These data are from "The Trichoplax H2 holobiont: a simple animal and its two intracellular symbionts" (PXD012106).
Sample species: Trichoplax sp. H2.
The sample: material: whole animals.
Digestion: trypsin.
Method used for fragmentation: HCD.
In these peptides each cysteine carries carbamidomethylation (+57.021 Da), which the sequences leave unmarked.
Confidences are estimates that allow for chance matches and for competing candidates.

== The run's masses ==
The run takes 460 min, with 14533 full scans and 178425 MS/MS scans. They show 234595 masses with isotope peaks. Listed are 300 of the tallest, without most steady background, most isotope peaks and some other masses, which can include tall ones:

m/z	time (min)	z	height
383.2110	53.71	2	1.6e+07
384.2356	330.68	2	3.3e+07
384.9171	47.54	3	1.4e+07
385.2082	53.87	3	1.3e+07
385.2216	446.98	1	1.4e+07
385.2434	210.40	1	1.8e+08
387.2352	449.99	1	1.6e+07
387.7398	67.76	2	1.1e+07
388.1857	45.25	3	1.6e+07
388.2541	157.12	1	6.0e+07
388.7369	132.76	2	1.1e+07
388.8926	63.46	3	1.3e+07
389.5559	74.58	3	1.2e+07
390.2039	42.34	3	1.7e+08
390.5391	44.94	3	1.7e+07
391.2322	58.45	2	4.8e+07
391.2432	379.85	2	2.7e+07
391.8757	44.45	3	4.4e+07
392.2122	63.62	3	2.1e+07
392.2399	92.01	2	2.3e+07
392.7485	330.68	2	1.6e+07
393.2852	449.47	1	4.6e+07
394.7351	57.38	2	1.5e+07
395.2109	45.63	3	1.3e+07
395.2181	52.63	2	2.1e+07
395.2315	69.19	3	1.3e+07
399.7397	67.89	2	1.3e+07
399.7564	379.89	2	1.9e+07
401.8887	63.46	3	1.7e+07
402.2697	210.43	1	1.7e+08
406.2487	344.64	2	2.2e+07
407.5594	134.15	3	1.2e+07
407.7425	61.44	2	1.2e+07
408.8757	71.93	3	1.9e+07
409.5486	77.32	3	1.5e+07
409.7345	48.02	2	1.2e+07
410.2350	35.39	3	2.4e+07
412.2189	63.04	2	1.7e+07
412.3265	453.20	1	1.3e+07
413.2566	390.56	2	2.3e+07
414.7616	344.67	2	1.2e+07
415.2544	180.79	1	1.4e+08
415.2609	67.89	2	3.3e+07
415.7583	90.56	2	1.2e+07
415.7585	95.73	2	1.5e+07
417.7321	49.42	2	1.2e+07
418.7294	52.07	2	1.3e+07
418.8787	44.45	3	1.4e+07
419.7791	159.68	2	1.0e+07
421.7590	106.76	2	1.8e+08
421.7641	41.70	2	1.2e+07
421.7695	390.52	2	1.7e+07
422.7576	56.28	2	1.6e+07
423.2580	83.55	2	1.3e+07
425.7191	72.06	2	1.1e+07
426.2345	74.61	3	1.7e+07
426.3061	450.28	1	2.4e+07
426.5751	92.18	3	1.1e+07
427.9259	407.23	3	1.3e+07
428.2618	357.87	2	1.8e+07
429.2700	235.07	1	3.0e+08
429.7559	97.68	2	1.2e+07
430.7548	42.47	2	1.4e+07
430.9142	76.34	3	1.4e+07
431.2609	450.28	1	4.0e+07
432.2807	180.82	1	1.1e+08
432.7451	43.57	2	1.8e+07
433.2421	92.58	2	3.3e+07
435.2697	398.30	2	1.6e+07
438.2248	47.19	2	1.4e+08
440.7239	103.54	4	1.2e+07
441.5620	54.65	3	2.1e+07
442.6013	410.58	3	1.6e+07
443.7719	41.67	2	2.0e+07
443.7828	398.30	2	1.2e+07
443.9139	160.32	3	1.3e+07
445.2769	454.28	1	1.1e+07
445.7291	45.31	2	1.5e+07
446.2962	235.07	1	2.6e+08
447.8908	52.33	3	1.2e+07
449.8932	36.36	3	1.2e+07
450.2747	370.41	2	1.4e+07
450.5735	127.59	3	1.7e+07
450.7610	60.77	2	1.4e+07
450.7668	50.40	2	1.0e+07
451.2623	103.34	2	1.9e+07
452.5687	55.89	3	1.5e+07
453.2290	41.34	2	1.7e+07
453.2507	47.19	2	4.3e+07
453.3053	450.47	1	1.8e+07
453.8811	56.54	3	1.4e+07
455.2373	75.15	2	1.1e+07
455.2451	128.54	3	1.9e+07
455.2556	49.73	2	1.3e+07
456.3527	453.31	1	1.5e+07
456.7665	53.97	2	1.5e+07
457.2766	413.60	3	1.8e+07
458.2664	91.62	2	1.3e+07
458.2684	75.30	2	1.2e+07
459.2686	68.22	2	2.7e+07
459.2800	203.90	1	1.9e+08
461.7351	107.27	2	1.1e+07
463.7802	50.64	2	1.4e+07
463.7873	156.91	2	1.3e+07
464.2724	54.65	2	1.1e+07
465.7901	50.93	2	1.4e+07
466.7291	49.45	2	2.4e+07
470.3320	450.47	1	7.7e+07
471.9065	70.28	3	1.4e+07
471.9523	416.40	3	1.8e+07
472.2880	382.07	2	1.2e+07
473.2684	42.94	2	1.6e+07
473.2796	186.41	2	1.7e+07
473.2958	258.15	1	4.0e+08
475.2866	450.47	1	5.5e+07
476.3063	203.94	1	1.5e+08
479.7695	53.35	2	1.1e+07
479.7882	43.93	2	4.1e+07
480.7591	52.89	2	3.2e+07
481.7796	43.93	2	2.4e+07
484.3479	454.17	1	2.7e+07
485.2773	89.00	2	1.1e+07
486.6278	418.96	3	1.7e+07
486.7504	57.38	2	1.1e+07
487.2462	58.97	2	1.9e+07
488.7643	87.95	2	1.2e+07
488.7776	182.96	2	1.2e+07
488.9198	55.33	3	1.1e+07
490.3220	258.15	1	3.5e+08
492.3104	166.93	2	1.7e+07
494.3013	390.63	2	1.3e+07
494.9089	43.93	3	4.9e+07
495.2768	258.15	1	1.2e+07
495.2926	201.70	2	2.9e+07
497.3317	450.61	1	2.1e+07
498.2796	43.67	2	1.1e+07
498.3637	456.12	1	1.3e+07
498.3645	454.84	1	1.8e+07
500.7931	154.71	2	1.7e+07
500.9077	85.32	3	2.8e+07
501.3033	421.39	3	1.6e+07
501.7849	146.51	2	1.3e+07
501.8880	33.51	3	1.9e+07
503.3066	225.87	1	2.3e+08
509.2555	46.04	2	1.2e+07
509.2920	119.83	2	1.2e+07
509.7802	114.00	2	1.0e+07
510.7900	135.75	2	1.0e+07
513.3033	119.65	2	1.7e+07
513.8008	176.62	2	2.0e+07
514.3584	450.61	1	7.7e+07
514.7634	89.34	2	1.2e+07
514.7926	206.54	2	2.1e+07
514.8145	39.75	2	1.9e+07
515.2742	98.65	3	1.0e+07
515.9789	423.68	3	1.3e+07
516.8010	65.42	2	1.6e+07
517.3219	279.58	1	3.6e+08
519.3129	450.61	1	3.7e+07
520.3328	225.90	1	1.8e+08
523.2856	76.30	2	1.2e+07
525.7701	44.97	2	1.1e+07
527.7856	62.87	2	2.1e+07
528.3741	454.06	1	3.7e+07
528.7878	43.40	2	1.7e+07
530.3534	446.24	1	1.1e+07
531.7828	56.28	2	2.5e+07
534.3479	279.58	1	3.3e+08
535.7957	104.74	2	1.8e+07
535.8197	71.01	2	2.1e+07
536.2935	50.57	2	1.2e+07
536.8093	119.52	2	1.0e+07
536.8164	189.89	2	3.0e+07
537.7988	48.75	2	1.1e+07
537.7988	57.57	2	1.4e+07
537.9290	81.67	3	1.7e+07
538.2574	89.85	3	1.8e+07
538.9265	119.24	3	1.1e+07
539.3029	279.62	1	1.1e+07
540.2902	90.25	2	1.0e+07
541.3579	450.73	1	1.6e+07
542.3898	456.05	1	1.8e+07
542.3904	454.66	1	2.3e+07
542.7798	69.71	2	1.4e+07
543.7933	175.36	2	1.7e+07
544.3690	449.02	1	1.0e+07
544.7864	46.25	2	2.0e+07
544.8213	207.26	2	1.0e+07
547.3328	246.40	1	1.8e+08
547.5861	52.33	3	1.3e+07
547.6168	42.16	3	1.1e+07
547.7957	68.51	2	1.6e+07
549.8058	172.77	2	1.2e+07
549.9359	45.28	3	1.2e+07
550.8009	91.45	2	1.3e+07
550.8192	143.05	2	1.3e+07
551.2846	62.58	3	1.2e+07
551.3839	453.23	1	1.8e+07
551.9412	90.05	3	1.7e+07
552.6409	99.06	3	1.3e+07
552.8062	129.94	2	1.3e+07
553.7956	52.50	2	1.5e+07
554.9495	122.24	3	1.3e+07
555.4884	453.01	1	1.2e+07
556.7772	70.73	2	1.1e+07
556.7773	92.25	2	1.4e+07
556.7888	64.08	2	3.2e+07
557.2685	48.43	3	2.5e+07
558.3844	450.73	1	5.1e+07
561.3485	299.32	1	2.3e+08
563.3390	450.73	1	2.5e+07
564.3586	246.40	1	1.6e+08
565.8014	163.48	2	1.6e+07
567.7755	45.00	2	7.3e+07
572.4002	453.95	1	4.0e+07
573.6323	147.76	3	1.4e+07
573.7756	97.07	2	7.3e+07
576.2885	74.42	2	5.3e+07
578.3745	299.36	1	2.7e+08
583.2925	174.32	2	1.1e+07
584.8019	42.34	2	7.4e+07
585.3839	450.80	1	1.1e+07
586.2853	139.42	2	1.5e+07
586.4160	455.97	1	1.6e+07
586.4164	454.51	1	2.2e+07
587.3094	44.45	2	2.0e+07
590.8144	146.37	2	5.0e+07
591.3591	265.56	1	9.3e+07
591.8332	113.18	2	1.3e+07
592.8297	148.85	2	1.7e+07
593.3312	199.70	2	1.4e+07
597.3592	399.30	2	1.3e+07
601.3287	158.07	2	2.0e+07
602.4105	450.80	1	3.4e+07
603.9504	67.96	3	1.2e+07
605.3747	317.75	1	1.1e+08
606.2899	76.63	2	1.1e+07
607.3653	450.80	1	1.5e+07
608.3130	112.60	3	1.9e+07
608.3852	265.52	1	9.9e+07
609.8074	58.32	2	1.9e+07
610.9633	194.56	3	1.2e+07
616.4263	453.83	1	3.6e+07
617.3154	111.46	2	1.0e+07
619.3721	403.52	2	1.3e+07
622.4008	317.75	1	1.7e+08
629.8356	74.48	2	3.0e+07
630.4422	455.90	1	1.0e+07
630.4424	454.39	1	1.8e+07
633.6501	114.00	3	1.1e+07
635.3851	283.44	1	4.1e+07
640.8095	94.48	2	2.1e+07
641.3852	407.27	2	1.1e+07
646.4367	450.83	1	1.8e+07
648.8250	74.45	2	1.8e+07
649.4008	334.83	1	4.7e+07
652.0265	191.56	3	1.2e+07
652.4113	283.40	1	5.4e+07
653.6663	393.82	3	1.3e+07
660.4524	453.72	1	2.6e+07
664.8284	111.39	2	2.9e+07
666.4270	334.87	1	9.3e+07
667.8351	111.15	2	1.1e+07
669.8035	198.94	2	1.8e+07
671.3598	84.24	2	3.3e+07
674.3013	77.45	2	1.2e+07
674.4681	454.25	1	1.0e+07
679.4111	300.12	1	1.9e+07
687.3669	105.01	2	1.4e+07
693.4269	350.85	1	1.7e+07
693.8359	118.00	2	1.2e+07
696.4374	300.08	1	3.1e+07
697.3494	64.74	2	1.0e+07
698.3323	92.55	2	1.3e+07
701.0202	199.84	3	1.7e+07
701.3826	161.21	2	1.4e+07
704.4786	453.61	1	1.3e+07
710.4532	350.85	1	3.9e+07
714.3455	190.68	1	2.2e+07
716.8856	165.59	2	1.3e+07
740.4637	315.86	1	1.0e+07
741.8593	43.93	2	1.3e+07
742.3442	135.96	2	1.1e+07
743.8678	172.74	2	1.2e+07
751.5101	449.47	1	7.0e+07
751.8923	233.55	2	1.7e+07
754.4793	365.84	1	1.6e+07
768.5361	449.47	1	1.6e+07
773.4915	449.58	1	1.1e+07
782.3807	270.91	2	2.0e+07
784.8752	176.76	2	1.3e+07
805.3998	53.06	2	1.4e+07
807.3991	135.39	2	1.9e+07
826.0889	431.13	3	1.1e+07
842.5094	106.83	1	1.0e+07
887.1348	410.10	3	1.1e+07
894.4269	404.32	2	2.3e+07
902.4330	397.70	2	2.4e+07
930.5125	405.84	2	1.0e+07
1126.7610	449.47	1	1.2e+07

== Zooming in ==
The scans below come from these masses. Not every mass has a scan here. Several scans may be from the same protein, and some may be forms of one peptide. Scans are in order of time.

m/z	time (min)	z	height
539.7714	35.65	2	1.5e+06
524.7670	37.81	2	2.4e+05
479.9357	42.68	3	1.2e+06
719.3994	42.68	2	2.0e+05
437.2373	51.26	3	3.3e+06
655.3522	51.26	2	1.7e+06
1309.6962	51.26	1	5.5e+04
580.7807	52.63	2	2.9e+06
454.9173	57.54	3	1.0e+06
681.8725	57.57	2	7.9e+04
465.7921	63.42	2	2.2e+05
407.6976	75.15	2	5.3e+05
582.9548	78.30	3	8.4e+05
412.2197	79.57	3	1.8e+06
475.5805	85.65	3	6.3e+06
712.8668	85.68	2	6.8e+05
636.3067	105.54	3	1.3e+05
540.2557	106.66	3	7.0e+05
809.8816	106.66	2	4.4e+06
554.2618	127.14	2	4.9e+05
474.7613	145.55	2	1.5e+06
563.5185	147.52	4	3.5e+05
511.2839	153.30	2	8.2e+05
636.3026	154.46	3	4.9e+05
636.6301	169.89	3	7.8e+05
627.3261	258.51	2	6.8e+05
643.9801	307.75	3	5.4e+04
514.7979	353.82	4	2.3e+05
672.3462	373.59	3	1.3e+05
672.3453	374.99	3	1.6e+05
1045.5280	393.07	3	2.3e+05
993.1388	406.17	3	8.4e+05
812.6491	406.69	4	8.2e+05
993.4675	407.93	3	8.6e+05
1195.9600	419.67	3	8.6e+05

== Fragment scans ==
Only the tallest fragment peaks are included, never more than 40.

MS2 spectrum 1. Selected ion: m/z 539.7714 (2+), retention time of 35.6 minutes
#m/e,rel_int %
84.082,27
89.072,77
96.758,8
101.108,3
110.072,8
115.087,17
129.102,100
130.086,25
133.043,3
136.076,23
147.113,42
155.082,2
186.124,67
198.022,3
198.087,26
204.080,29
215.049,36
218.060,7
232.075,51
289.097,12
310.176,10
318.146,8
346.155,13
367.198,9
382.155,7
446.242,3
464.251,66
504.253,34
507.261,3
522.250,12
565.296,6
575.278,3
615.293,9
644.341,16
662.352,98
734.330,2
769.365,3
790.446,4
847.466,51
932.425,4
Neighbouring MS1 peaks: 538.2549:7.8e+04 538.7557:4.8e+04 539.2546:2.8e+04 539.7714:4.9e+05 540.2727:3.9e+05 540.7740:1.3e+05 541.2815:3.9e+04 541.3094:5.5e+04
Potential peptides: {"ACGKPTPGYK": "near certain"}
Source protein: Fimbrin (TRIADDRAFT_59479, B3S5U5, Trichoplax adhaerens)
Fragment annotation: immonium K-NH3 at 84.082; immonium K at 101.108; y1-H2O at 129.102; y1-NH3 at 130.086; immonium C(cam) at 133.043; immonium Y at 136.076; y1 at 147.113; int(PG) at 155.082; int(GK) at 186.124; a2 at 204.080; int(CG) at 218.060; b2 at 232.075; b3 at 289.097; y2 at 310.176; int(PGY) at 318.146; int(CGK) at 346.155; y3 at 367.198; y4-H2O at 446.242; y4 at 464.251; y9²⁺ at 504.253; y5 at 565.296; b6 at 615.293; y6-H2O at 644.341; y6 at 662.352; b8 at 769.365; y7 at 790.446; y8 at 847.466; b9 at 932.425

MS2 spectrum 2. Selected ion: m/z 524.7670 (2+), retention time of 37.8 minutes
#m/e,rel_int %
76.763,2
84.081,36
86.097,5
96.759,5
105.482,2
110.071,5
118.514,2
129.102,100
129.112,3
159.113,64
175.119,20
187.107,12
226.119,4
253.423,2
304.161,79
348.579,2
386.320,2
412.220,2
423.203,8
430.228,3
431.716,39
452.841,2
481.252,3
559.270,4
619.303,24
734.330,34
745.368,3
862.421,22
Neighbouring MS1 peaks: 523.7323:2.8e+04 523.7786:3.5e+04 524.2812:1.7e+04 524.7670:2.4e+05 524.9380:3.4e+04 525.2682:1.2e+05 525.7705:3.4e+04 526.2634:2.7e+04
Potential peptides: {"SVKDTVDER": "near certain"}
Source protein: Fimbrin (TRIADDRAFT_59479, B3S5U5, Trichoplax adhaerens)
Fragment annotation: immonium K-NH3 at 84.081; immonium R at 129.112; a2 at 159.113; y1 at 175.119; b2 at 187.107; y2 at 304.161; b4-H2O at 412.220; y7-NH3²⁺ at 423.203; b4 at 430.228; y7²⁺ at 431.716; y8²⁺ at 481.252; y5 at 619.303; y6 at 734.330; b7 at 745.368; y7 at 862.421

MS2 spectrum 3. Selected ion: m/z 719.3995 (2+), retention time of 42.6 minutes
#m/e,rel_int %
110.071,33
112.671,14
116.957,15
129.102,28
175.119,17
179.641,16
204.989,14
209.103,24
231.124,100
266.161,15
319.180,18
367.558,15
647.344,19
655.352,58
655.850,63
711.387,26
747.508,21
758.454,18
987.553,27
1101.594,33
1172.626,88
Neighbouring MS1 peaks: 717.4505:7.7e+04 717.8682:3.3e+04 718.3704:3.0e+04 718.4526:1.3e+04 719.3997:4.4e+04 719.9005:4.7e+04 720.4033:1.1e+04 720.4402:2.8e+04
Potential peptides: {"KHANQTLVVNSAR": "near certain"}
Source protein: Fimbrin (TRIADDRAFT_59479, B3S5U5, Trichoplax adhaerens)
Fragment annotation: immonium H at 110.071; y1 at 175.119; int(HA) at 209.103; b2 at 266.161; y12²⁺ at 655.352; y12²⁺+i at 655.850; y7 at 758.454; y9 at 987.553; y10 at 1101.594; y11 at 1172.626

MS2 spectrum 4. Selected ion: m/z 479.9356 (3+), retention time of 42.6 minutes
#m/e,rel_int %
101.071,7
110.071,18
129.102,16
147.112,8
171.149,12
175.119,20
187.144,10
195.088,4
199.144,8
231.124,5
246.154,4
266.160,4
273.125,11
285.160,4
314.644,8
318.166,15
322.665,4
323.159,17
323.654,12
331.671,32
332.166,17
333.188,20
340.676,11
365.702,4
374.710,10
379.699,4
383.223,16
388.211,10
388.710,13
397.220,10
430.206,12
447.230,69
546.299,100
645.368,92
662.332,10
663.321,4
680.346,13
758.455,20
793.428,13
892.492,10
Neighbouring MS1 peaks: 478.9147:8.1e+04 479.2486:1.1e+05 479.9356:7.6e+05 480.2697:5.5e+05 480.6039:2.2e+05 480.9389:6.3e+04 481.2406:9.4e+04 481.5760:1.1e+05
Same neutral mass as scan 3, in a different charge state and at about the same time. Recurring here: scan 3's b2, y1 and y7.
Potential peptides: {"KHANQTLVVNSAR": "near certain"}
Source protein: Fimbrin (TRIADDRAFT_59479, B3S5U5, Trichoplax adhaerens)
Fragment annotation: immonium Q at 101.071; immonium H at 110.071; int(VV-CO) at 171.149; y1 at 175.119; int(VV) at 199.144; y2 at 246.154; b2 at 266.160; b6-H2O²⁺ at 331.671; b6-NH3²⁺ at 332.166; y3 at 333.188; b6²⁺ at 340.676; b7-H2O²⁺ at 388.211; b7-NH3²⁺ at 388.710; b7²⁺ at 397.220; y4-NH3 at 430.206; y4 at 447.230; y5 at 546.299; y6 at 645.368; b6-H2O at 662.332; b6-NH3 at 663.321; b6 at 680.346; y7 at 758.455; b7 at 793.428; b8 at 892.492

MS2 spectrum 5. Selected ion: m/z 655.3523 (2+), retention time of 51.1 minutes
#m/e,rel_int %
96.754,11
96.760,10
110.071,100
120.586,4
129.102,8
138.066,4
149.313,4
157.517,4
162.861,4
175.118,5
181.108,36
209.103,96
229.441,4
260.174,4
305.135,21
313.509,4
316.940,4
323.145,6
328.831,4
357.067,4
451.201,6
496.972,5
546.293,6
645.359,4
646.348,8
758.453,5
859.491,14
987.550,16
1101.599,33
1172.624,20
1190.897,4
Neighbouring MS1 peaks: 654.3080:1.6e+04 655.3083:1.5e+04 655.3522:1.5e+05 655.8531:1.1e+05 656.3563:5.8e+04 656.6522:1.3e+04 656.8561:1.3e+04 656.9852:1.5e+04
Relative to scan 3, this peptide measures about 128.09 Da lighter. Recurring here: scan 3's y1, y7, y9, y10 and y11.
Potential peptides: {"HANQTLVVNSAR": "near certain"}
Source protein: Fimbrin (TRIADDRAFT_59479, B3S5U5, Trichoplax adhaerens)
Fragment annotation: immonium H at 110.071; y1 at 175.118; a2 at 181.108; b2 at 209.103; b3-H2O at 305.135; b3 at 323.145; b4 at 451.201; y5 at 546.293; y6 at 645.359; precursor-H2O²⁺ at 646.348; y7 at 758.453; y8 at 859.491; y9 at 987.550; y10 at 1101.599; y11 at 1172.624

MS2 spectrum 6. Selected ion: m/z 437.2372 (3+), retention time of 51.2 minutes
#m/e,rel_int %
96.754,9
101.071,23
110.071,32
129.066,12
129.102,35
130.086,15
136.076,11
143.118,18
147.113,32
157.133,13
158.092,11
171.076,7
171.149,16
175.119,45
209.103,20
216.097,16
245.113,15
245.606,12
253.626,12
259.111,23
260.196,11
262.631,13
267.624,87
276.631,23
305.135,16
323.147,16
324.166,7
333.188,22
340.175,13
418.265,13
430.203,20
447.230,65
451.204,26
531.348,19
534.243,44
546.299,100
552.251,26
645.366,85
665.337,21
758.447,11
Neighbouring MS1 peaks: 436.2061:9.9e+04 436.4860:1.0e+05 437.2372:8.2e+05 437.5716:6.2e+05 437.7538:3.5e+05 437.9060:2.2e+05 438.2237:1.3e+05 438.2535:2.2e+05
The same neutral mass as scan 5, at another charge and at about the same time. The peaks in common include scan 5's b2, b3, b4, y1, y5, y6 and y7.
Potential peptides: {"HANQTLVVNSAR": "near certain"}
Source protein: Fimbrin (TRIADDRAFT_59479, B3S5U5, Trichoplax adhaerens)
Fragment annotation: immonium Q at 101.071; immonium H at 110.071; y1-NH3 at 158.092; y1 at 175.119; b2 at 209.103; b5-H2O²⁺ at 267.624; b5²⁺ at 276.631; b3-H2O at 305.135; b3 at 323.147; b6-H2O²⁺ at 324.166; y3 at 333.188; y4-NH3 at 430.203; y4 at 447.230; b4 at 451.204; b5-H2O at 534.243; y5 at 546.299; b5 at 552.251; y6 at 645.366; b6 at 665.337; y7 at 758.447

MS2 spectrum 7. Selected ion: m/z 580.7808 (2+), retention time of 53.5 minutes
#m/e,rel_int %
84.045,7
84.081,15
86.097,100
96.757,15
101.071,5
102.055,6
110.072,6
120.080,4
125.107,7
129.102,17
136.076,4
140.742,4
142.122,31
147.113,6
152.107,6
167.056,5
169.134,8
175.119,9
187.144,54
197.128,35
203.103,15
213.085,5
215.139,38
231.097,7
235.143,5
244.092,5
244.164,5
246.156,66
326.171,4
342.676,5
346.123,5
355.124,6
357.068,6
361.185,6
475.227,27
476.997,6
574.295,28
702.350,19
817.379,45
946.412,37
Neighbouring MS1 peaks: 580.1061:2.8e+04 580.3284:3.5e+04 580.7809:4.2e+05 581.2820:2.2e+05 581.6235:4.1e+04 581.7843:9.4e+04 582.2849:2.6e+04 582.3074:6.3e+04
Potential peptides: {"LTEDQVNDAR": "near certain"}
Source protein: Fimbrin (TRIADDRAFT_59479, B3S5U5, Trichoplax adhaerens)
Fragment annotation: immonium E-H2O at 84.045; immonium L/I at 86.097; immonium Q at 101.071; immonium E at 102.055; y1 at 175.119; a2 at 187.144; b2-H2O at 197.128; int(TE-CO) at 203.103; int(TE-H2O) at 213.085; b2 at 215.139; int(TE) at 231.097; int(DQ) at 244.092; y2 at 246.156; b3-H2O at 326.171; y6-H2O²⁺ at 342.676; int(TED) at 346.123; y3 at 361.185; y4 at 475.227; y5 at 574.295; y6 at 702.350; y7 at 817.379

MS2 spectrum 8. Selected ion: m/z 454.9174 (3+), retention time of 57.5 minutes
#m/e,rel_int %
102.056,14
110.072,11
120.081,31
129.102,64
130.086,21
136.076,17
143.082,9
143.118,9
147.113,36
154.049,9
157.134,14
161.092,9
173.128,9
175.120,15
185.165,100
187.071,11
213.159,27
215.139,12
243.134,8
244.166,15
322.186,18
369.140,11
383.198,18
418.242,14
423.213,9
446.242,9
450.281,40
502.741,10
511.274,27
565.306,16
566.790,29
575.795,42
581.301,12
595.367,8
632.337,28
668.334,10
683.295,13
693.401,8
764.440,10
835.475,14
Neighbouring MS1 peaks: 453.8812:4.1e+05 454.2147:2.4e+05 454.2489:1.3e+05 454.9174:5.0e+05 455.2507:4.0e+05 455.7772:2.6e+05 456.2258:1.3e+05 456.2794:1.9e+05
Potential peptides: {"VLEGEAAKDFRK": "near certain"}
Source protein: Fimbrin (TRIADDRAFT_59479, B3S5U5, Trichoplax adhaerens)
Fragment annotation: immonium E at 102.056; immonium F at 120.081; y1-H2O at 129.102; y1-NH3 at 130.086; int(AA) at 143.082; y1 at 147.113; a2 at 185.165; int(EG) at 187.071; b2 at 213.159; int(LE-CO) at 215.139; int(LE) at 243.134; y7²⁺ at 418.242; y3 at 450.281; y9²⁺ at 511.274; y4 at 565.306; y10-H2O²⁺ at 566.790; y10²⁺ at 575.795; y11²⁺ at 632.337; y5 at 693.401; y6 at 764.440; y7 at 835.475

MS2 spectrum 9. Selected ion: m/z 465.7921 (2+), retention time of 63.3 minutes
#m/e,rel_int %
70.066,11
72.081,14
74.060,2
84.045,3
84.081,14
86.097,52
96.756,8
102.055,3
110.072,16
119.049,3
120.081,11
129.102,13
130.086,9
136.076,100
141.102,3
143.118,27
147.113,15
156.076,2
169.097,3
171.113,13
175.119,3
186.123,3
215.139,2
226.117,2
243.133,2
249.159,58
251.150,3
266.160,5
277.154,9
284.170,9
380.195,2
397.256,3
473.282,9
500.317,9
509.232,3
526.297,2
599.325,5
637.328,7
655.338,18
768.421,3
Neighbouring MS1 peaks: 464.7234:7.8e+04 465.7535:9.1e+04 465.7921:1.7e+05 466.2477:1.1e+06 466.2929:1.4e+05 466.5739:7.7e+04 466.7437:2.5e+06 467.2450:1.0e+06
Potential peptides: {"AVLFPQKK": "very likely"}
Source protein: Uncharacterized protein (TRIADDRAFT_49916, B3RPW9, Trichoplax adhaerens)
Fragment annotation: immonium P at 70.066; immonium V at 72.081; immonium Q-NH3 at 84.045; immonium K-NH3 at 84.081; immonium L/I at 86.097; immonium F at 120.081; y1-H2O at 129.102; y1-NH3 at 130.086; a2 at 143.118; y1 at 147.113; b2 at 171.113; y4 at 500.317

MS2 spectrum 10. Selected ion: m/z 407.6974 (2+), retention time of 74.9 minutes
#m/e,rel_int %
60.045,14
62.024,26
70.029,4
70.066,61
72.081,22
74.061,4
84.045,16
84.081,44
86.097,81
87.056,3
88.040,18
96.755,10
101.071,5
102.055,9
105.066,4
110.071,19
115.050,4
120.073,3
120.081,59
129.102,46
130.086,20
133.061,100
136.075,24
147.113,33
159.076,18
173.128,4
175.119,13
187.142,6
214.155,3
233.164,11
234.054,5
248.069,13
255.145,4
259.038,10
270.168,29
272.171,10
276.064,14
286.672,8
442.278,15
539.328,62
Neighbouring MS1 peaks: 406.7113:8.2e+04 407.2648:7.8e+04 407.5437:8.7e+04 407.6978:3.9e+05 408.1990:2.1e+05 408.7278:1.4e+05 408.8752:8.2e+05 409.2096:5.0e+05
Potential peptides: {"DCPGLPR": "very likely"}
Source protein: Fimbrin (TRIADDRAFT_59479, B3S5U5, Trichoplax adhaerens)
Fragment annotation: immonium P at 70.066; immonium L/I at 86.097; a1 at 88.040; y1 at 175.119; a2 at 248.069; y2-NH3 at 255.145; y5²⁺ at 270.168; y2 at 272.171; b2 at 276.064; y4 at 442.278; y5 at 539.328

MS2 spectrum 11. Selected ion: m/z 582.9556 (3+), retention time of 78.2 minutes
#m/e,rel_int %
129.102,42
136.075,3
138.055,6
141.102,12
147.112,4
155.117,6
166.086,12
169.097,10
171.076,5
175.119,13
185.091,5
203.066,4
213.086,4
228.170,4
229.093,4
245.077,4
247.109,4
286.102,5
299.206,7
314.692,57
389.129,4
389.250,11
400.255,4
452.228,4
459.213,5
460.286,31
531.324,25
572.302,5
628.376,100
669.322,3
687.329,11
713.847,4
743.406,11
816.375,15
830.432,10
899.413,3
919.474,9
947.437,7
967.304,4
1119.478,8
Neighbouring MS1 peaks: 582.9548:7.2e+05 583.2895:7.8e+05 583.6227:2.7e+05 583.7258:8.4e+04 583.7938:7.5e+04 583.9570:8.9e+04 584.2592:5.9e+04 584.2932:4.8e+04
Potential peptides: {"KVATGDDETSDPAATIR": "near certain"}
Source protein: Fimbrin (TRIADDRAFT_59479, B3S5U5, Trichoplax adhaerens)
Fragment annotation: b3-H2O²⁺ at 141.102; int(PA) at 169.097; y1 at 175.119; int(DP-CO) at 185.091; int(SD) at 203.066; int(DP) at 213.086; b2 at 228.170; int(DE) at 245.077; b3 at 299.206; y6²⁺ at 314.692; int(TGDD) at 389.129; y3 at 389.250; b4 at 400.255; b9²⁺ at 459.213; y4 at 460.286; y5 at 531.324; b6 at 572.302; y6 at 628.376; b7-H2O at 669.322; b7 at 687.329; y7 at 743.406; b8 at 816.375; y8 at 830.432; b9-H2O at 899.413; b11 at 1119.478

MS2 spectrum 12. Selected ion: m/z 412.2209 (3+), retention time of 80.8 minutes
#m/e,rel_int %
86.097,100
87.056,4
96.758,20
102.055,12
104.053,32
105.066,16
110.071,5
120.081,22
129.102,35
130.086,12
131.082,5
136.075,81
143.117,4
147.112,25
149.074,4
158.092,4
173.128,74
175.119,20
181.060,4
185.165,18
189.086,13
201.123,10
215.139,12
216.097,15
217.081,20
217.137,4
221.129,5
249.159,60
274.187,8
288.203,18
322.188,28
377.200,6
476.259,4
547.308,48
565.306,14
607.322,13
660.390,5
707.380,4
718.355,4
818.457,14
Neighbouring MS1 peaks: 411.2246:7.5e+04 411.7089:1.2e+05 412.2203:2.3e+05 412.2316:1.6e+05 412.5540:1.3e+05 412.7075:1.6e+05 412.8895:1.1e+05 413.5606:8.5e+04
Relative to scan 8, this peptide measures about 128.09 Da lighter. Shifted by that mass: that scan's y3 to 322.188 (y2 here), y5 to 565.306 (y4 here), y7 to 707.380 (y6 here).
Potential peptides: {"VLEGEAAKDFR": "likely"}
Source protein: Fimbrin (TRIADDRAFT_59479, B3S5U5, Trichoplax adhaerens), if the peptide is right
Fragment annotation: immonium L/I at 86.097; immonium E at 102.055; immonium F at 120.081; y1-NH3 at 158.092; y1 at 175.119; a2 at 185.165; y2 at 322.188; y4-H2O at 547.308; y4 at 565.306; y6 at 707.380

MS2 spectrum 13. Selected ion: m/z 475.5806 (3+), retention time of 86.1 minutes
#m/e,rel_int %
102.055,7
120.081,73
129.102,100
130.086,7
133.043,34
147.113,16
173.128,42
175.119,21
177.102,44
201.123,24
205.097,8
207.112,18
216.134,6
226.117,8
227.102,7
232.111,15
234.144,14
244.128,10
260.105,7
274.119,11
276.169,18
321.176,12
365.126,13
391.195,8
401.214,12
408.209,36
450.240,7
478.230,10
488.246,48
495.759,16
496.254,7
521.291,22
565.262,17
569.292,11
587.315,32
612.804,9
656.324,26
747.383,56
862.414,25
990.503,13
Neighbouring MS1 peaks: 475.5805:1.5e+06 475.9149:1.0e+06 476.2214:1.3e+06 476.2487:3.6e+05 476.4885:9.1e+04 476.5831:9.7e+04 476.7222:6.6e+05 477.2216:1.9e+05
Potential peptides: {"ISSFKDPEISSSK": "near certain"}
Source protein: Fimbrin (TRIADDRAFT_59479, B3S5U5, Trichoplax adhaerens)
Fragment annotation: immonium E at 102.055; immonium F at 120.081; y1-H2O at 129.102; y1-NH3 at 130.086; y1 at 147.113; a2 at 173.128; b2 at 201.123; y2-H2O at 216.134; int(PE) at 227.102; y2 at 234.144; int(KD) at 244.128; int(FK) at 276.169; y3 at 321.176; int(FKD) at 391.195; y4 at 408.209; int(SFKD) at 478.230; y9²⁺ at 495.759; y5 at 521.291; y10²⁺ at 569.292; y11²⁺ at 612.804; y12²⁺ at 656.324; y7 at 747.383; y8 at 862.414; y9 at 990.503
Likely also present: GFCVSPER (2+), giving y1 at 175.119; b2 at 205.097; b3 at 365.126; y3 at 401.214; y4 at 488.246; y5 at 587.315

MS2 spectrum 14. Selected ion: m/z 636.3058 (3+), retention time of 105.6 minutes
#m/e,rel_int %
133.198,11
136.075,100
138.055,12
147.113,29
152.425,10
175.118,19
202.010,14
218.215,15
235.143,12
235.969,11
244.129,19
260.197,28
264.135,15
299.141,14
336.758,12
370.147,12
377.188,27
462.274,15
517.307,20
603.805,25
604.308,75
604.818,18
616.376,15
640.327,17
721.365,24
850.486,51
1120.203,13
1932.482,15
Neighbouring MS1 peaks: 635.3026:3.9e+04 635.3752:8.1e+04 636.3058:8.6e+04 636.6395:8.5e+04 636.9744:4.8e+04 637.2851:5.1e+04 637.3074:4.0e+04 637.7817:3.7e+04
Potential peptides: {"SSQYYAGADNPHVQTLR": "very likely"}
Source protein: Rab-GAP TBC domain-containing protein (TRIADDRAFT_20890, B3RQA9, Trichoplax adhaerens)
Fragment annotation: immonium Y at 136.075; y1 at 175.118; y4 at 517.307; y11²⁺ at 604.308; y5 at 616.376; y13²⁺ at 721.365; y7 at 850.486

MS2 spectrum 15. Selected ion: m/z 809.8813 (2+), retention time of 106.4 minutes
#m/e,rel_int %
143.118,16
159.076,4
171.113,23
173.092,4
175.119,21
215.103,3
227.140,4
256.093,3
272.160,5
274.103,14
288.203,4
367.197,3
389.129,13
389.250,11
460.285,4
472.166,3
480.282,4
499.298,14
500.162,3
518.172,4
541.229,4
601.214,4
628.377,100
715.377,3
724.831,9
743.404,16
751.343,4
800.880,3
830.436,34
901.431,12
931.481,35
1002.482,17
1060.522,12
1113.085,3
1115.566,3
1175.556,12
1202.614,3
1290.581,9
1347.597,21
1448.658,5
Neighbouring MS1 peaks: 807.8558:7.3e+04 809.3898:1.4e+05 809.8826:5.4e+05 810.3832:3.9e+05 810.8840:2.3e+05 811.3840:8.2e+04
Relative to scan 11, this peptide measures about 128.10 Da lighter. Shared peaks include scan 11's y1, y3, y4, y6, y7 and y8. Moved by the same mass: scan 11's b3 to 171.113 (b2 here), b4 to 272.160 (b3 here).
Potential peptides: {"VATGDDETSDPAATIR": "near certain"}
Source protein: Fimbrin (TRIADDRAFT_59479, B3S5U5, Trichoplax adhaerens)
Fragment annotation: a2 at 143.118; int(TG) at 159.076; b2 at 171.113; int(AT) at 173.092; y1 at 175.119; int(TGD-H2O) at 256.093; b3 at 272.160; int(TGD) at 274.103; y2 at 288.203; int(TGDD) at 389.129; y3 at 389.250; y4 at 460.285; b6-H2O at 541.229; y6 at 628.377; y14²⁺ at 724.831; y7 at 743.404; y15-H2O²⁺ at 751.343; precursor-H2O²⁺ at 800.880; y8 at 830.436; y9 at 931.481; y10 at 1060.522; y11 at 1175.556; y12 at 1290.581; y13 at 1347.597; y14 at 1448.658

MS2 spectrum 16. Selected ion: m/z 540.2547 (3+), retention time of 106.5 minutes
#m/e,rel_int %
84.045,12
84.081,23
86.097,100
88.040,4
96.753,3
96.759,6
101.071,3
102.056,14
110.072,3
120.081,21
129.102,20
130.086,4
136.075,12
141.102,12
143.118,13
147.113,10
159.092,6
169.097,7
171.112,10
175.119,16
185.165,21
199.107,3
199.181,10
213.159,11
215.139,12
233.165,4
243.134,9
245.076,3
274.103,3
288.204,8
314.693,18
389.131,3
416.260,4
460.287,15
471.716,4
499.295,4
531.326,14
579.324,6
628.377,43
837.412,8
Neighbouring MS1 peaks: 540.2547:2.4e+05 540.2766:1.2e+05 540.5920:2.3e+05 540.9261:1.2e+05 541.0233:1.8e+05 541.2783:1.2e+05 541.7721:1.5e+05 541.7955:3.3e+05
Same neutral mass as scan 15, in a different charge state and at about the same time. Shared peaks include scan 15's b2, y1, y2, y4 and y6.
Potential peptides: {"VATGDDETSDPAATIR": "very likely"}
Source protein: Fimbrin (TRIADDRAFT_59479, B3S5U5, Trichoplax adhaerens)
Fragment annotation: immonium E-H2O at 84.045; immonium L/I at 86.097; immonium D at 88.040; immonium E at 102.056; int(PA-CO) at 141.102; a2 at 143.118; int(PA) at 169.097; b2 at 171.112; y1 at 175.119; int(TI) at 215.139; int(DE) at 245.076; int(TGD) at 274.103; y2 at 288.204; y6²⁺ at 314.693; int(TGDD) at 389.131; y4 at 460.287; y5 at 531.326; y6 at 628.377

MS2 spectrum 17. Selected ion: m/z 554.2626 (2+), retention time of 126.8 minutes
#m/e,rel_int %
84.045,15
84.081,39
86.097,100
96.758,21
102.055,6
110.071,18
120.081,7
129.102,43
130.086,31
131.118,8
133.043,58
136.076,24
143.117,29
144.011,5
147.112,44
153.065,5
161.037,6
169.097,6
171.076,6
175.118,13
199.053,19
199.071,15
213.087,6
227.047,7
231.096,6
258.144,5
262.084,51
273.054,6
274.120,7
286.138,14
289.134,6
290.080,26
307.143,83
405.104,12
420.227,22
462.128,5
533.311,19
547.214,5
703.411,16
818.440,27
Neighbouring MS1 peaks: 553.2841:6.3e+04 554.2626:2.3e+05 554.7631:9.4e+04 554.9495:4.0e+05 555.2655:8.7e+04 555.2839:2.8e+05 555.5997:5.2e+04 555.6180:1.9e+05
Potential peptides: {"CEDGILLCK": "near certain"}
Source protein: Fimbrin (TRIADDRAFT_59479, B3S5U5, Trichoplax adhaerens)
Fragment annotation: immonium E-H2O at 84.045; immonium K-NH3 at 84.081; immonium L/I at 86.097; immonium E at 102.055; y1-H2O at 129.102; y1-NH3 at 130.086; a1 at 133.043; y1 at 147.112; a2 at 262.084; int(LC) at 274.120; int(DGI) at 286.138; y2-H2O at 289.134; b2 at 290.080; y2 at 307.143; b3 at 405.104; y3 at 420.227; b4 at 462.128; y4 at 533.311; y6 at 703.411; y7 at 818.440

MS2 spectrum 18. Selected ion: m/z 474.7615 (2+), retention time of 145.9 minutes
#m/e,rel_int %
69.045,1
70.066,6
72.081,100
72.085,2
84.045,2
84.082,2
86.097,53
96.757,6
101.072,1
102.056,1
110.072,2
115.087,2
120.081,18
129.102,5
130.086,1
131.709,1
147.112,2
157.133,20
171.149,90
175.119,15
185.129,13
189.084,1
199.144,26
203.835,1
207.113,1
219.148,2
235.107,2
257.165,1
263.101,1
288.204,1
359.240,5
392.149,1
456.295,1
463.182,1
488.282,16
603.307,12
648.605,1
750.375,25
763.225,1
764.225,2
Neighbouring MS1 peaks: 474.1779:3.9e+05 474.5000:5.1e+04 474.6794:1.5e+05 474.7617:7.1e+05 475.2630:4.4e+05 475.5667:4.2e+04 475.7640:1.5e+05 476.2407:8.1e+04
Potential peptides: {"VVFDEAIR": "near certain"}
Source protein: Uncharacterized protein (TRIADDRAFT_49916, B3RPW9, Trichoplax adhaerens)
Fragment annotation: immonium V at 72.081; immonium E-H2O at 84.045; immonium L/I at 86.097; immonium E at 102.056; immonium F at 120.081; int(AI-CO) at 157.133; a2 at 171.149; y1 at 175.119; int(AI) at 185.129; b2 at 199.144; int(FD-CO) at 235.107; int(FD) at 263.101; y2 at 288.204; y3 at 359.240; int(FDEA) at 463.182; y4 at 488.282; y5 at 603.307; y6 at 750.375

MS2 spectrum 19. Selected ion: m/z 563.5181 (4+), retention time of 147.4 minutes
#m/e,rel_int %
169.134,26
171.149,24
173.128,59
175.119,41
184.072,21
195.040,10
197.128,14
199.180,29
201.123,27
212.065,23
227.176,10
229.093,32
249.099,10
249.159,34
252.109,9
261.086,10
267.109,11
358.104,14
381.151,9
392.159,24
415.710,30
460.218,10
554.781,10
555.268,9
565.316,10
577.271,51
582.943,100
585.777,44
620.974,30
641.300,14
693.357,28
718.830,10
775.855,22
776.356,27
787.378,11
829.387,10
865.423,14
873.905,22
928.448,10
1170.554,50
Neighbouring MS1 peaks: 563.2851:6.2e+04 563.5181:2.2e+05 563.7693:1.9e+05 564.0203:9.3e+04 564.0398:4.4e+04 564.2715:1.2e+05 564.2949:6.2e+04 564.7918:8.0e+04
Potential peptides: {"NNYLPVNHEPENHELFER": "near certain"}
Source protein: Fimbrin (TRIADDRAFT_59479, B3S5U5, Trichoplax adhaerens)
Fragment annotation: int(PV-CO) at 169.134; y1 at 175.119; int(PV) at 197.128; b2-NH3 at 212.065; b2 at 229.093; int(HE-H2O) at 249.099; int(NH) at 252.109; int(HE) at 267.109; int(NHE) at 381.151; b3 at 392.159; y6²⁺ at 415.710; y9-NH3²⁺ at 577.271; y14³⁺ at 582.943; y9²⁺ at 585.777; y10-H2O²⁺ at 641.300; y5 at 693.357; y11²⁺ at 718.830; y12²⁺ at 775.855; y12²⁺+i at 776.356; y14²⁺ at 873.905; y9 at 1170.554

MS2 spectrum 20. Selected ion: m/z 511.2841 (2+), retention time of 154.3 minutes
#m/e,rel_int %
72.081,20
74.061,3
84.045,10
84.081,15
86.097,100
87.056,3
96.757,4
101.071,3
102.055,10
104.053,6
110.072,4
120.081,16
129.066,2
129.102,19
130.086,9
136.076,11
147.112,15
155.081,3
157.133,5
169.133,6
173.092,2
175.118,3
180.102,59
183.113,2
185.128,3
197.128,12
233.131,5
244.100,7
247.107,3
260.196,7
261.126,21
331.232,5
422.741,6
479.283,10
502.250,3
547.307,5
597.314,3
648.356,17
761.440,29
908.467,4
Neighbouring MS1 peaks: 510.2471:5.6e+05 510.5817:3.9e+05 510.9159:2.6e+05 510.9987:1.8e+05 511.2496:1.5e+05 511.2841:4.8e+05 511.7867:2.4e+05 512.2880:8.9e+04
Potential peptides: {"LM(+15.99)LTTDALK": "near certain"}
Source protein: Fimbrin (TRIADDRAFT_59479, B3S5U5, Trichoplax adhaerens)
Fragment annotation: immonium T at 74.061; immonium K-NH3 at 84.081; immonium L/I at 86.097; immonium M at 104.053; y1-H2O at 129.102; y1-NH3 at 130.086; y1 at 147.112; int(AL-CO) at 157.133; int(AL) at 185.128; b2-CH4SO at 197.128; a2 at 233.131; y2 at 260.196; b2 at 261.126; y3 at 331.232; precursor-CH4SO²⁺ at 479.283; y5 at 547.307; y6 at 648.356; y7 at 761.440; y8 at 908.467

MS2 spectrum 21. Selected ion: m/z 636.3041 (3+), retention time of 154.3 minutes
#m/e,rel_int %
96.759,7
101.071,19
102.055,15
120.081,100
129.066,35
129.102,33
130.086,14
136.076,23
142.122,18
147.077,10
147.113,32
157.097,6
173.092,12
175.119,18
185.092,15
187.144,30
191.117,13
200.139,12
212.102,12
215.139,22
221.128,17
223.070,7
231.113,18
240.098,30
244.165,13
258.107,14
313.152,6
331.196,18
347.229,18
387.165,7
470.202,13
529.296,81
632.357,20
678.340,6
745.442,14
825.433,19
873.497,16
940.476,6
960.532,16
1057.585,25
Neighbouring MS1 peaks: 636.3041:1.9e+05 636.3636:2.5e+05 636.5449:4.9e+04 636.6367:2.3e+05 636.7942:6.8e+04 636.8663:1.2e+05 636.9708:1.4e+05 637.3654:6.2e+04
Potential peptides: {"EQFTAFDQDGNGHITVK": "very likely"}
Source protein: Fimbrin (TRIADDRAFT_59479, B3S5U5, Trichoplax adhaerens)
Fragment annotation: immonium Q at 101.071; a1 at 102.055; immonium F at 120.081; y1-H2O at 129.102; y1-NH3 at 130.086; y1 at 147.113; b2-H2O at 240.098; b2 at 258.107; y3 at 347.229; b3-H2O at 387.165; y9 at 940.476
Likely also present: LTPSQLSTISPK (2+), giving b2 at 215.139; y2 at 244.165; y3 at 331.196; y6 at 632.357; y7 at 745.442; y9 at 960.532; y10 at 1057.585

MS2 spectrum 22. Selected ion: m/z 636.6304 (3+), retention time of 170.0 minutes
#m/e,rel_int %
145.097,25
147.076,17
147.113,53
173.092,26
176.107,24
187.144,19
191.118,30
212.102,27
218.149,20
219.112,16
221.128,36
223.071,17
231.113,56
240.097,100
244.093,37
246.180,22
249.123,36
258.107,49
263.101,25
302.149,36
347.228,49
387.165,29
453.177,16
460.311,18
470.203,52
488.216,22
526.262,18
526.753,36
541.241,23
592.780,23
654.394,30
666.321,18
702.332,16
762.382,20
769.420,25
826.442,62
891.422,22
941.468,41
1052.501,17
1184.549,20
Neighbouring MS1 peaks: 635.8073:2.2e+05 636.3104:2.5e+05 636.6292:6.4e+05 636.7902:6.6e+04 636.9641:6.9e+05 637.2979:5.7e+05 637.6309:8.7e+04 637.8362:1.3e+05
Compared with scan 21, the neutral mass is about 0.98 Da heavier. Recurring here: that scan's b2, y1 and y3. Shifted by that mass: scan 21's y9 to 941.468.
Potential peptides: {"EQFTAFDQDGN(+0.98)GHITVK": "near certain"}
Source protein: Fimbrin (TRIADDRAFT_59479, B3S5U5, Trichoplax adhaerens)
Fragment annotation: int(TA-CO) at 145.097; y1 at 147.113; int(TA) at 173.092; int(AF-CO) at 191.118; int(AF) at 219.112; int(FT-CO) at 221.128; int(FT-H2O) at 231.113; b2-H2O at 240.097; int(DQ) at 244.093; y2 at 246.180; int(FT) at 249.123; b2 at 258.107; int(FD) at 263.101; y3 at 347.228; b3-H2O at 387.165; y4 at 460.311; b4-H2O at 488.216; y10-H2O²⁺ at 526.262; y10-NH3²⁺ at 526.753; y11²⁺ at 592.780; y6 at 654.394; y12²⁺ at 666.321; y7 at 769.420; y8 at 826.442; y9 at 941.468; y10-NH3 at 1052.501; y11 at 1184.549

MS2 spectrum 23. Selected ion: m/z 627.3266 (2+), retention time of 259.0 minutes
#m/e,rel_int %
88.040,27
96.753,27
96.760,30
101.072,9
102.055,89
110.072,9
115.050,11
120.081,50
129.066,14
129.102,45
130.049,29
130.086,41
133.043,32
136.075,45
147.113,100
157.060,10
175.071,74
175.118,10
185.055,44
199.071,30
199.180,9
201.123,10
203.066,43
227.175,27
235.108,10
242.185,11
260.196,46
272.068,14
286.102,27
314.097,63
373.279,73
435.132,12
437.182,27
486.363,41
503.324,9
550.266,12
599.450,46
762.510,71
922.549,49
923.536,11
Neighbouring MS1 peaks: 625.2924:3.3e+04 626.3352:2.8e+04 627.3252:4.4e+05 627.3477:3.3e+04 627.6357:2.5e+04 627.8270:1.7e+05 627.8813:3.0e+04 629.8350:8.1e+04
Potential peptides: {"DSECYIILLK": "near certain"}
Source protein: Fimbrin (TRIADDRAFT_59479, B3S5U5, Trichoplax adhaerens)
Fragment annotation: a1 at 88.040; immonium E at 102.055; y1-H2O at 129.102; y1-NH3 at 130.086; immonium C(cam) at 133.043; immonium Y at 136.075; y1 at 147.113; a2 at 175.071; b2-H2O at 185.055; int(II-CO) at 199.180; b2 at 203.066; int(II) at 227.175; y2-H2O at 242.185; y2 at 260.196; b3-H2O at 314.097; y3 at 373.279; int(CYI) at 437.182; y4 at 486.363; int(YIIL) at 503.324; int(CYII) at 550.266; y5 at 599.450; y6 at 762.510; y7 at 922.549

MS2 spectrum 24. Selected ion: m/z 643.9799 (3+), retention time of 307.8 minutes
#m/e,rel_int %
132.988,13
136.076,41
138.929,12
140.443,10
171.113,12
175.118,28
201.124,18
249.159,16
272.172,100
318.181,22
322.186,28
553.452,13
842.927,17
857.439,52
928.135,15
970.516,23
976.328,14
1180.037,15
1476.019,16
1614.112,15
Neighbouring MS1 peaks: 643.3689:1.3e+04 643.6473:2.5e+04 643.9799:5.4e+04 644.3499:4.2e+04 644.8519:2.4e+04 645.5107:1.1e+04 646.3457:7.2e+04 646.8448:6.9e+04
Potential peptides: not identified

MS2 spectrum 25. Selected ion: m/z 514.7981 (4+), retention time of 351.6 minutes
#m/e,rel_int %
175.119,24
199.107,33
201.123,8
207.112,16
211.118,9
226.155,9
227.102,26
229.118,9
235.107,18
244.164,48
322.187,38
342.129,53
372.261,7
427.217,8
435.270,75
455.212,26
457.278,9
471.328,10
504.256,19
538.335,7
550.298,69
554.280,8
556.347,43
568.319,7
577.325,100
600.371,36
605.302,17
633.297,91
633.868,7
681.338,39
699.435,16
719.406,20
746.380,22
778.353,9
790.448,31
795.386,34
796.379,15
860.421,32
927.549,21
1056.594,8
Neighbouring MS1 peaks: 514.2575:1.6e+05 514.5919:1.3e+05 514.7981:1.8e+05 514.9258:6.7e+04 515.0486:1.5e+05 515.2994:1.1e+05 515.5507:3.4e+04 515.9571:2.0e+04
Potential peptides: {"KIGASVYALPEDLVEVKPK": "near certain"}
Source protein: Fimbrin (TRIADDRAFT_59479, B3S5U5, Trichoplax adhaerens)
Fragment annotation: y2-H2O at 226.155; y2 at 244.164; int(PED) at 342.129; y3 at 372.261; int(LPED) at 455.212; b5 at 457.278; y4 at 471.328; b6-H2O at 538.335; int(PEDLV) at 554.280; b6 at 556.347; y10-H2O²⁺ at 568.319; y10²⁺ at 577.325; y5 at 600.371; y11²⁺ at 633.868; y6 at 699.435; b7 at 719.406; b8 at 790.448; y8 at 927.549; y9 at 1056.594
Likely also present: ARFEELNMDLFR (3+), giving y1 at 175.119; y2 at 322.187; y3 at 435.270; b4 at 504.256; y4 at 550.298; b5 at 633.297; y5 at 681.338; b6 at 746.380; y6 at 795.386; b7 at 860.421

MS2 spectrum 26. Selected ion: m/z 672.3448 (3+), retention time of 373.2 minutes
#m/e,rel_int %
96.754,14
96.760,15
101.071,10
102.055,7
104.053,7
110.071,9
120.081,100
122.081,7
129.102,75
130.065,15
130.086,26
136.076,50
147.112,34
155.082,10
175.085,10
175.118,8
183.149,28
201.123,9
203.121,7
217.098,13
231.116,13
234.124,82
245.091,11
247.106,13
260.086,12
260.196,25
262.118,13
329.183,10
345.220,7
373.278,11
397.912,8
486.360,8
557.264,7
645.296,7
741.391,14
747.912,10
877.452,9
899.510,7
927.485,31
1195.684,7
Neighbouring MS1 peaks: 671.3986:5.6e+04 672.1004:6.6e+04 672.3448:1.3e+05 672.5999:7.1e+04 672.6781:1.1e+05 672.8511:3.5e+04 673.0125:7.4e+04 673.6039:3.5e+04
Against scan 23, the neutral mass is about 761.37 Da heavier. Recurring here: scan 23's y1, y2, y3 and y4.
Potential peptides: {"NFSGDIKDSECYIILLK": "very likely"}
Source protein: Fimbrin (TRIADDRAFT_59479, B3S5U5, Trichoplax adhaerens)
Fragment annotation: immonium E at 102.055; immonium F at 120.081; y1-H2O at 129.102; y1-NH3 at 130.086; immonium Y at 136.076; y1 at 147.112; a2 at 234.124; b2-NH3 at 245.091; int(SGD) at 260.086; y2 at 260.196; b2 at 262.118; y3 at 373.278; y4 at 486.360; y12²⁺ at 747.912; y15²⁺ at 877.452

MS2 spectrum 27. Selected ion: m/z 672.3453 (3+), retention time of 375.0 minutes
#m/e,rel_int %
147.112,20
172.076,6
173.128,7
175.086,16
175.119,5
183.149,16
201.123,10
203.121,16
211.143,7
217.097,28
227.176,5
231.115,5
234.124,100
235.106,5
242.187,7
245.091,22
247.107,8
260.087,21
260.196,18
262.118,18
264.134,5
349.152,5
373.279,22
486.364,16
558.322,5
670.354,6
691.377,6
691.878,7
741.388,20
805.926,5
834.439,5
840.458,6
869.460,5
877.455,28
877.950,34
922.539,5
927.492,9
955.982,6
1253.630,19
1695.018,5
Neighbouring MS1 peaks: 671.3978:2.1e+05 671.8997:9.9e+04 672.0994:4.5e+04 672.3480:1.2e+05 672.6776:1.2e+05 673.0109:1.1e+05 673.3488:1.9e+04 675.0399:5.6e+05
Same precursor as scan 26, but 2 min later. Shared peaks include scan 26's b2, y1, y2, y3, y4 and y15²⁺.
Potential peptides: {"NFSGDIKDSECYIILLK": "near certain"}
Source protein: Fimbrin (TRIADDRAFT_59479, B3S5U5, Trichoplax adhaerens)
Fragment annotation: y1 at 147.112; int(FS-H2O) at 217.097; int(II) at 227.176; a2 at 234.124; int(FS) at 235.106; y2-H2O at 242.187; b2-NH3 at 245.091; int(SGD) at 260.087; y2 at 260.196; b2 at 262.118; b3 at 349.152; y3 at 373.279; y4 at 486.364; y11²⁺ at 691.377; y11²⁺+i at 691.878; y15²⁺ at 877.455; y15²⁺+i at 877.950; y7 at 922.539; y10 at 1253.630

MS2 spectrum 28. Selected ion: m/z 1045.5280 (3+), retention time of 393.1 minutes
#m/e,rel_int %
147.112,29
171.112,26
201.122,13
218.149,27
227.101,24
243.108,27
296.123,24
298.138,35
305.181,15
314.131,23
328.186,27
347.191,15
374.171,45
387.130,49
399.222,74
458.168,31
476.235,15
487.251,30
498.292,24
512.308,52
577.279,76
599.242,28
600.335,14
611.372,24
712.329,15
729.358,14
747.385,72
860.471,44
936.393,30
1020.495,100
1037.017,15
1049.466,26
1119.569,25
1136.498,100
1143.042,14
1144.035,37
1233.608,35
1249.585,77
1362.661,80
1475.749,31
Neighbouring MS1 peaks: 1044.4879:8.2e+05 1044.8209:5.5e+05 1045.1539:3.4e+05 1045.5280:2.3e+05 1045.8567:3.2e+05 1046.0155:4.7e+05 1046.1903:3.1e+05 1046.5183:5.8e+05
Potential peptides: {"AVIDLVESIEPESINYENVCLGITEEAK": "very likely"}
Source protein: Fimbrin (TRIADDRAFT_59479, B3S5U5, Trichoplax adhaerens)
Fragment annotation: y1 at 147.112; b2 at 171.112; y2-NH3 at 201.122; y2 at 218.149; int(EP) at 227.101; int(PES-H2O) at 296.123; int(PES) at 314.131; int(VID) at 328.186; y3 at 347.191; b4 at 399.222; y4 at 476.235; b5 at 512.308; y5 at 577.279; b6 at 611.372; y7 at 747.385; y8 at 860.471; y9 at 1020.495; y10 at 1119.569; y11 at 1233.608; y12 at 1362.661
Likely also present: QNPFELLISLDDDNTATGK (2+), giving b2 at 243.108; y3 at 305.181; b6 at 729.358; y10 at 1049.466; y11 at 1136.498; y12 at 1249.585; y14 at 1475.749

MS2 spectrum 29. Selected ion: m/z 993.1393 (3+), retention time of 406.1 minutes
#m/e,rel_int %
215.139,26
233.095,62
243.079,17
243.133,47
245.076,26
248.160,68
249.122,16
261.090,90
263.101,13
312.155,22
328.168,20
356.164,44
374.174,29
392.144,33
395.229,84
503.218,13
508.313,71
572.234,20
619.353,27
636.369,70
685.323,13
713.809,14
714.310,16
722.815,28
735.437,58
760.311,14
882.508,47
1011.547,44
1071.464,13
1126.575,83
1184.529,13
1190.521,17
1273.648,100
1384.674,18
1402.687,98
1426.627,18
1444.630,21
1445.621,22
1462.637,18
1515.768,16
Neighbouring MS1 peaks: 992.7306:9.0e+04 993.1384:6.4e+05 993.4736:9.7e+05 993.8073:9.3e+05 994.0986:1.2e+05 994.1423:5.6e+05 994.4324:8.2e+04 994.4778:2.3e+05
Potential peptides: {"EMIESIDKDENGTIEFDEFVQLFTK": "near certain"}
Source protein: Fimbrin (TRIADDRAFT_59479, B3S5U5, Trichoplax adhaerens)
Fragment annotation: int(TI) at 215.139; a2 at 233.095; b2-H2O at 243.079; int(IE) at 243.133; int(DE) at 245.076; y2 at 248.160; int(FT) at 249.122; b2 at 261.090; int(FD) at 263.101; b3-H2O at 356.164; b3 at 374.174; int(EFD) at 392.144; y3 at 395.229; b4 at 503.218; y4 at 508.313; b5-H2O at 572.234; y5 at 636.369; b6-H2O at 685.323; b13-H2O²⁺ at 722.815; y6 at 735.437; y7 at 882.508; y8 at 1011.547; y9 at 1126.575; b10 at 1190.521; y10 at 1273.648; y11-H2O at 1384.674; y11 at 1402.687; b13-H2O at 1444.630; b13-NH3 at 1445.621; b13 at 1462.637; y12 at 1515.768

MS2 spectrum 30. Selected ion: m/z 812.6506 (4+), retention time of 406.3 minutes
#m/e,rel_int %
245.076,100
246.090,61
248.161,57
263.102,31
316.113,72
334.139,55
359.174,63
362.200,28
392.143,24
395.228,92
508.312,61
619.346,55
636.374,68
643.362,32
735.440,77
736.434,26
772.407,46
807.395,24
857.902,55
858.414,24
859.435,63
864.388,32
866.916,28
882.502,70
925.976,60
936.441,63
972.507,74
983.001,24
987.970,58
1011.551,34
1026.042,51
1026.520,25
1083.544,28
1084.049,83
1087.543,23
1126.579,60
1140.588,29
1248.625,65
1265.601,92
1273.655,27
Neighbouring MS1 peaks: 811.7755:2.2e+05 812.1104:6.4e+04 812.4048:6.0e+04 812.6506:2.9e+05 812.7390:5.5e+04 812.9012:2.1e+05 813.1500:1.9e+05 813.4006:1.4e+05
Compared with scan 29, the neutral mass is about 270.18 Da heavier. The peaks in common include scan 29's y3, y4, y5, y6, y7, y8, y9 and y10.
Potential peptides: {"LREMIESIDKDEN(+0.98)GTIEFDEFVQLFTK": "very likely"}
Source protein: Fimbrin (TRIADDRAFT_59479, B3S5U5, Trichoplax adhaerens)
Fragment annotation: int(DE) at 245.076; y2 at 248.161; int(FD) at 263.102; int(EFD) at 392.143; y3 at 395.228; y4 at 508.312; y5-NH3 at 619.346; y5 at 636.374; b5 at 643.362; y6 at 735.440; b6 at 772.407; b15-H2O²⁺ at 857.902; b7 at 859.435; b15²⁺ at 866.916; y7 at 882.502; b8 at 972.507; b17²⁺ at 987.970; y8 at 1011.551; b9 at 1087.543; y9 at 1126.579; y10 at 1273.655

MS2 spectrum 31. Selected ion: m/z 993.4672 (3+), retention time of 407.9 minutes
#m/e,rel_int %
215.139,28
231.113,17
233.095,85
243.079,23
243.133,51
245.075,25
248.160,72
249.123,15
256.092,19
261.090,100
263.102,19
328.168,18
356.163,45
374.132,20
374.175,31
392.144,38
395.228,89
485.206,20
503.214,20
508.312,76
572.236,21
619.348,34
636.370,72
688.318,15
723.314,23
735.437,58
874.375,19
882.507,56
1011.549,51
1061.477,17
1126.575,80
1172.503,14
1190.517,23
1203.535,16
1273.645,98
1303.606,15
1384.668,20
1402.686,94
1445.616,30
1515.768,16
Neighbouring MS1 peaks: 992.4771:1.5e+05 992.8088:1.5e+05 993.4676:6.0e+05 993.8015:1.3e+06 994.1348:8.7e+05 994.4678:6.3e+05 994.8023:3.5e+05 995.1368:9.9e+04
Against scan 29, the neutral mass is about 0.98 Da heavier. Shared peaks include that scan's y5, y6, y7, y8, y9, y10, y11 and y12.
Potential peptides: {"EMIESIDKDEN(+0.98)GTIEFDEFVQLFTK": "very likely"}
Source protein: Fimbrin (TRIADDRAFT_59479, B3S5U5, Trichoplax adhaerens)
Fragment annotation: int(TI) at 215.139; int(FT-H2O) at 231.113; a2 at 233.095; b2-H2O at 243.079; int(IE) at 243.133; int(DE) at 245.075; y2 at 248.160; int(FT) at 249.123; b2 at 261.090; int(FD) at 263.102; b3-H2O at 356.163; int(EFD-H2O) at 374.132; b3 at 374.175; int(EFD) at 392.144; y3 at 395.228; b4-H2O at 485.206; b4 at 503.214; y4 at 508.312; b5-H2O at 572.236; y5-NH3 at 619.348; y5 at 636.370; b13-H2O²⁺ at 723.314; y6 at 735.437; y7 at 882.507; y8 at 1011.549; b9 at 1061.477; y9 at 1126.575; b10-H2O at 1172.503; b10 at 1190.517; y10 at 1273.645; y11-H2O at 1384.668; y11 at 1402.686; b13-H2O at 1445.616; y12 at 1515.768

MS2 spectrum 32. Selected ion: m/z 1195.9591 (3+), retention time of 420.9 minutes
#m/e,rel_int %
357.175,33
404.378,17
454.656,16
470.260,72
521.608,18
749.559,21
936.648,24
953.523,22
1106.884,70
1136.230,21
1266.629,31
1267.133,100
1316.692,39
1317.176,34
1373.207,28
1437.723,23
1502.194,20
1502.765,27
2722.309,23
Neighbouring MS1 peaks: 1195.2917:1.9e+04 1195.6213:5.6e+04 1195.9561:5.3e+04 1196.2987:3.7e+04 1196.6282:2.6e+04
Potential peptides: no reliable match

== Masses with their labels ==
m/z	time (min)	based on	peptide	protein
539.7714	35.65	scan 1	ACGKPTPGYK	Fimbrin (B3S5U5)
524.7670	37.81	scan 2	SVKDTVDER	Fimbrin (B3S5U5)
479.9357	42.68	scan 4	KHANQTLVVNSAR	Fimbrin (B3S5U5)
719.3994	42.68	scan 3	KHANQTLVVNSAR	Fimbrin (B3S5U5)
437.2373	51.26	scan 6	HANQTLVVNSAR	Fimbrin (B3S5U5)
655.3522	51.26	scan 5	HANQTLVVNSAR	Fimbrin (B3S5U5)
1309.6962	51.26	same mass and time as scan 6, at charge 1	HANQTLVVNSAR	Fimbrin (B3S5U5)
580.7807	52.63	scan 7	LTEDQVNDAR	Fimbrin (B3S5U5)
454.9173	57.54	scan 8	VLEGEAAKDFRK	Fimbrin (B3S5U5)
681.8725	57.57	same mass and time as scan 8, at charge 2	VLEGEAAKDFRK	Fimbrin (B3S5U5)
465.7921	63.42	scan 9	AVLFPQKK	Uncharacterized protein (B3RPW9)
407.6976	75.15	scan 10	DCPGLPR	Fimbrin (B3S5U5)
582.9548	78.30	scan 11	KVATGDDETSDPAATIR	Fimbrin (B3S5U5)
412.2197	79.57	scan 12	VLEGEAAKDFR (uncertain)	Fimbrin (B3S5U5), if the peptide is right
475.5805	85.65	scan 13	ISSFKDPEISSSK	Fimbrin (B3S5U5)
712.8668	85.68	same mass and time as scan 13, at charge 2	ISSFKDPEISSSK	Fimbrin (B3S5U5)
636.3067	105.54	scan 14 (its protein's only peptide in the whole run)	SSQYYAGADNPHVQTLR	Rab-GAP TBC domain-containing protein (B3RQA9) (rests on one peptide)
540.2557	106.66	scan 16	VATGDDETSDPAATIR	Fimbrin (B3S5U5)
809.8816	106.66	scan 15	VATGDDETSDPAATIR	Fimbrin (B3S5U5)
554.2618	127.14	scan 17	CEDGILLCK	Fimbrin (B3S5U5)
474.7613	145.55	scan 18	VVFDEAIR	Uncharacterized protein (B3RPW9)
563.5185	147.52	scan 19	NNYLPVNHEPENHELFER	Fimbrin (B3S5U5)
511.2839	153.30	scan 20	LM(+15.99)LTTDALK	Fimbrin (B3S5U5)
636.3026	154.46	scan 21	EQFTAFDQDGNGHITVK	Fimbrin (B3S5U5)
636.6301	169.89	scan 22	EQFTAFDQDGN(+0.98)GHITVK	Fimbrin (B3S5U5)
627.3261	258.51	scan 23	DSECYIILLK	Fimbrin (B3S5U5)
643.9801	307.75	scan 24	no label	-
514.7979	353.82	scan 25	KIGASVYALPEDLVEVKPK	Fimbrin (B3S5U5)
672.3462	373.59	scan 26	NFSGDIKDSECYIILLK	Fimbrin (B3S5U5)
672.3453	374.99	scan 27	NFSGDIKDSECYIILLK	Fimbrin (B3S5U5)
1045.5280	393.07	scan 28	AVIDLVESIEPESINYENVCLGITEEAK	Fimbrin (B3S5U5)
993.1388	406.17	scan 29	EMIESIDKDENGTIEFDEFVQLFTK	Fimbrin (B3S5U5)
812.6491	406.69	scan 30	LREMIESIDKDEN(+0.98)GTIEFDEFVQLFTK	Fimbrin (B3S5U5)
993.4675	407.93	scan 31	EMIESIDKDEN(+0.98)GTIEFDEFVQLFTK	Fimbrin (B3S5U5)
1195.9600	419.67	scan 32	no label	-

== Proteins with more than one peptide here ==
- Scans 1, 2, 3, 4, 5, 6, 7, 8, 10, 11, 13, 15, 16, 17, 19, 20, 21, 22, 23, 25, 26, 27, 28, 29, 30 and 31: 20 peptides of Fimbrin (TRIADDRAFT_59479, B3S5U5, Trichoplax adhaerens). These scans cover residues 7-33, 41-89, 140-166, 171-179, 191-203, 245-251, 290-306, 313-321, 532-572, 585-603 and 622-638 of its 645 residues. Scan 12 may belong here too.
- Scans 9 and 18: 2 peptides of Uncharacterized protein (TRIADDRAFT_49916, B3RPW9, Trichoplax adhaerens). These scans cover residues 167-182 of its 193 residues.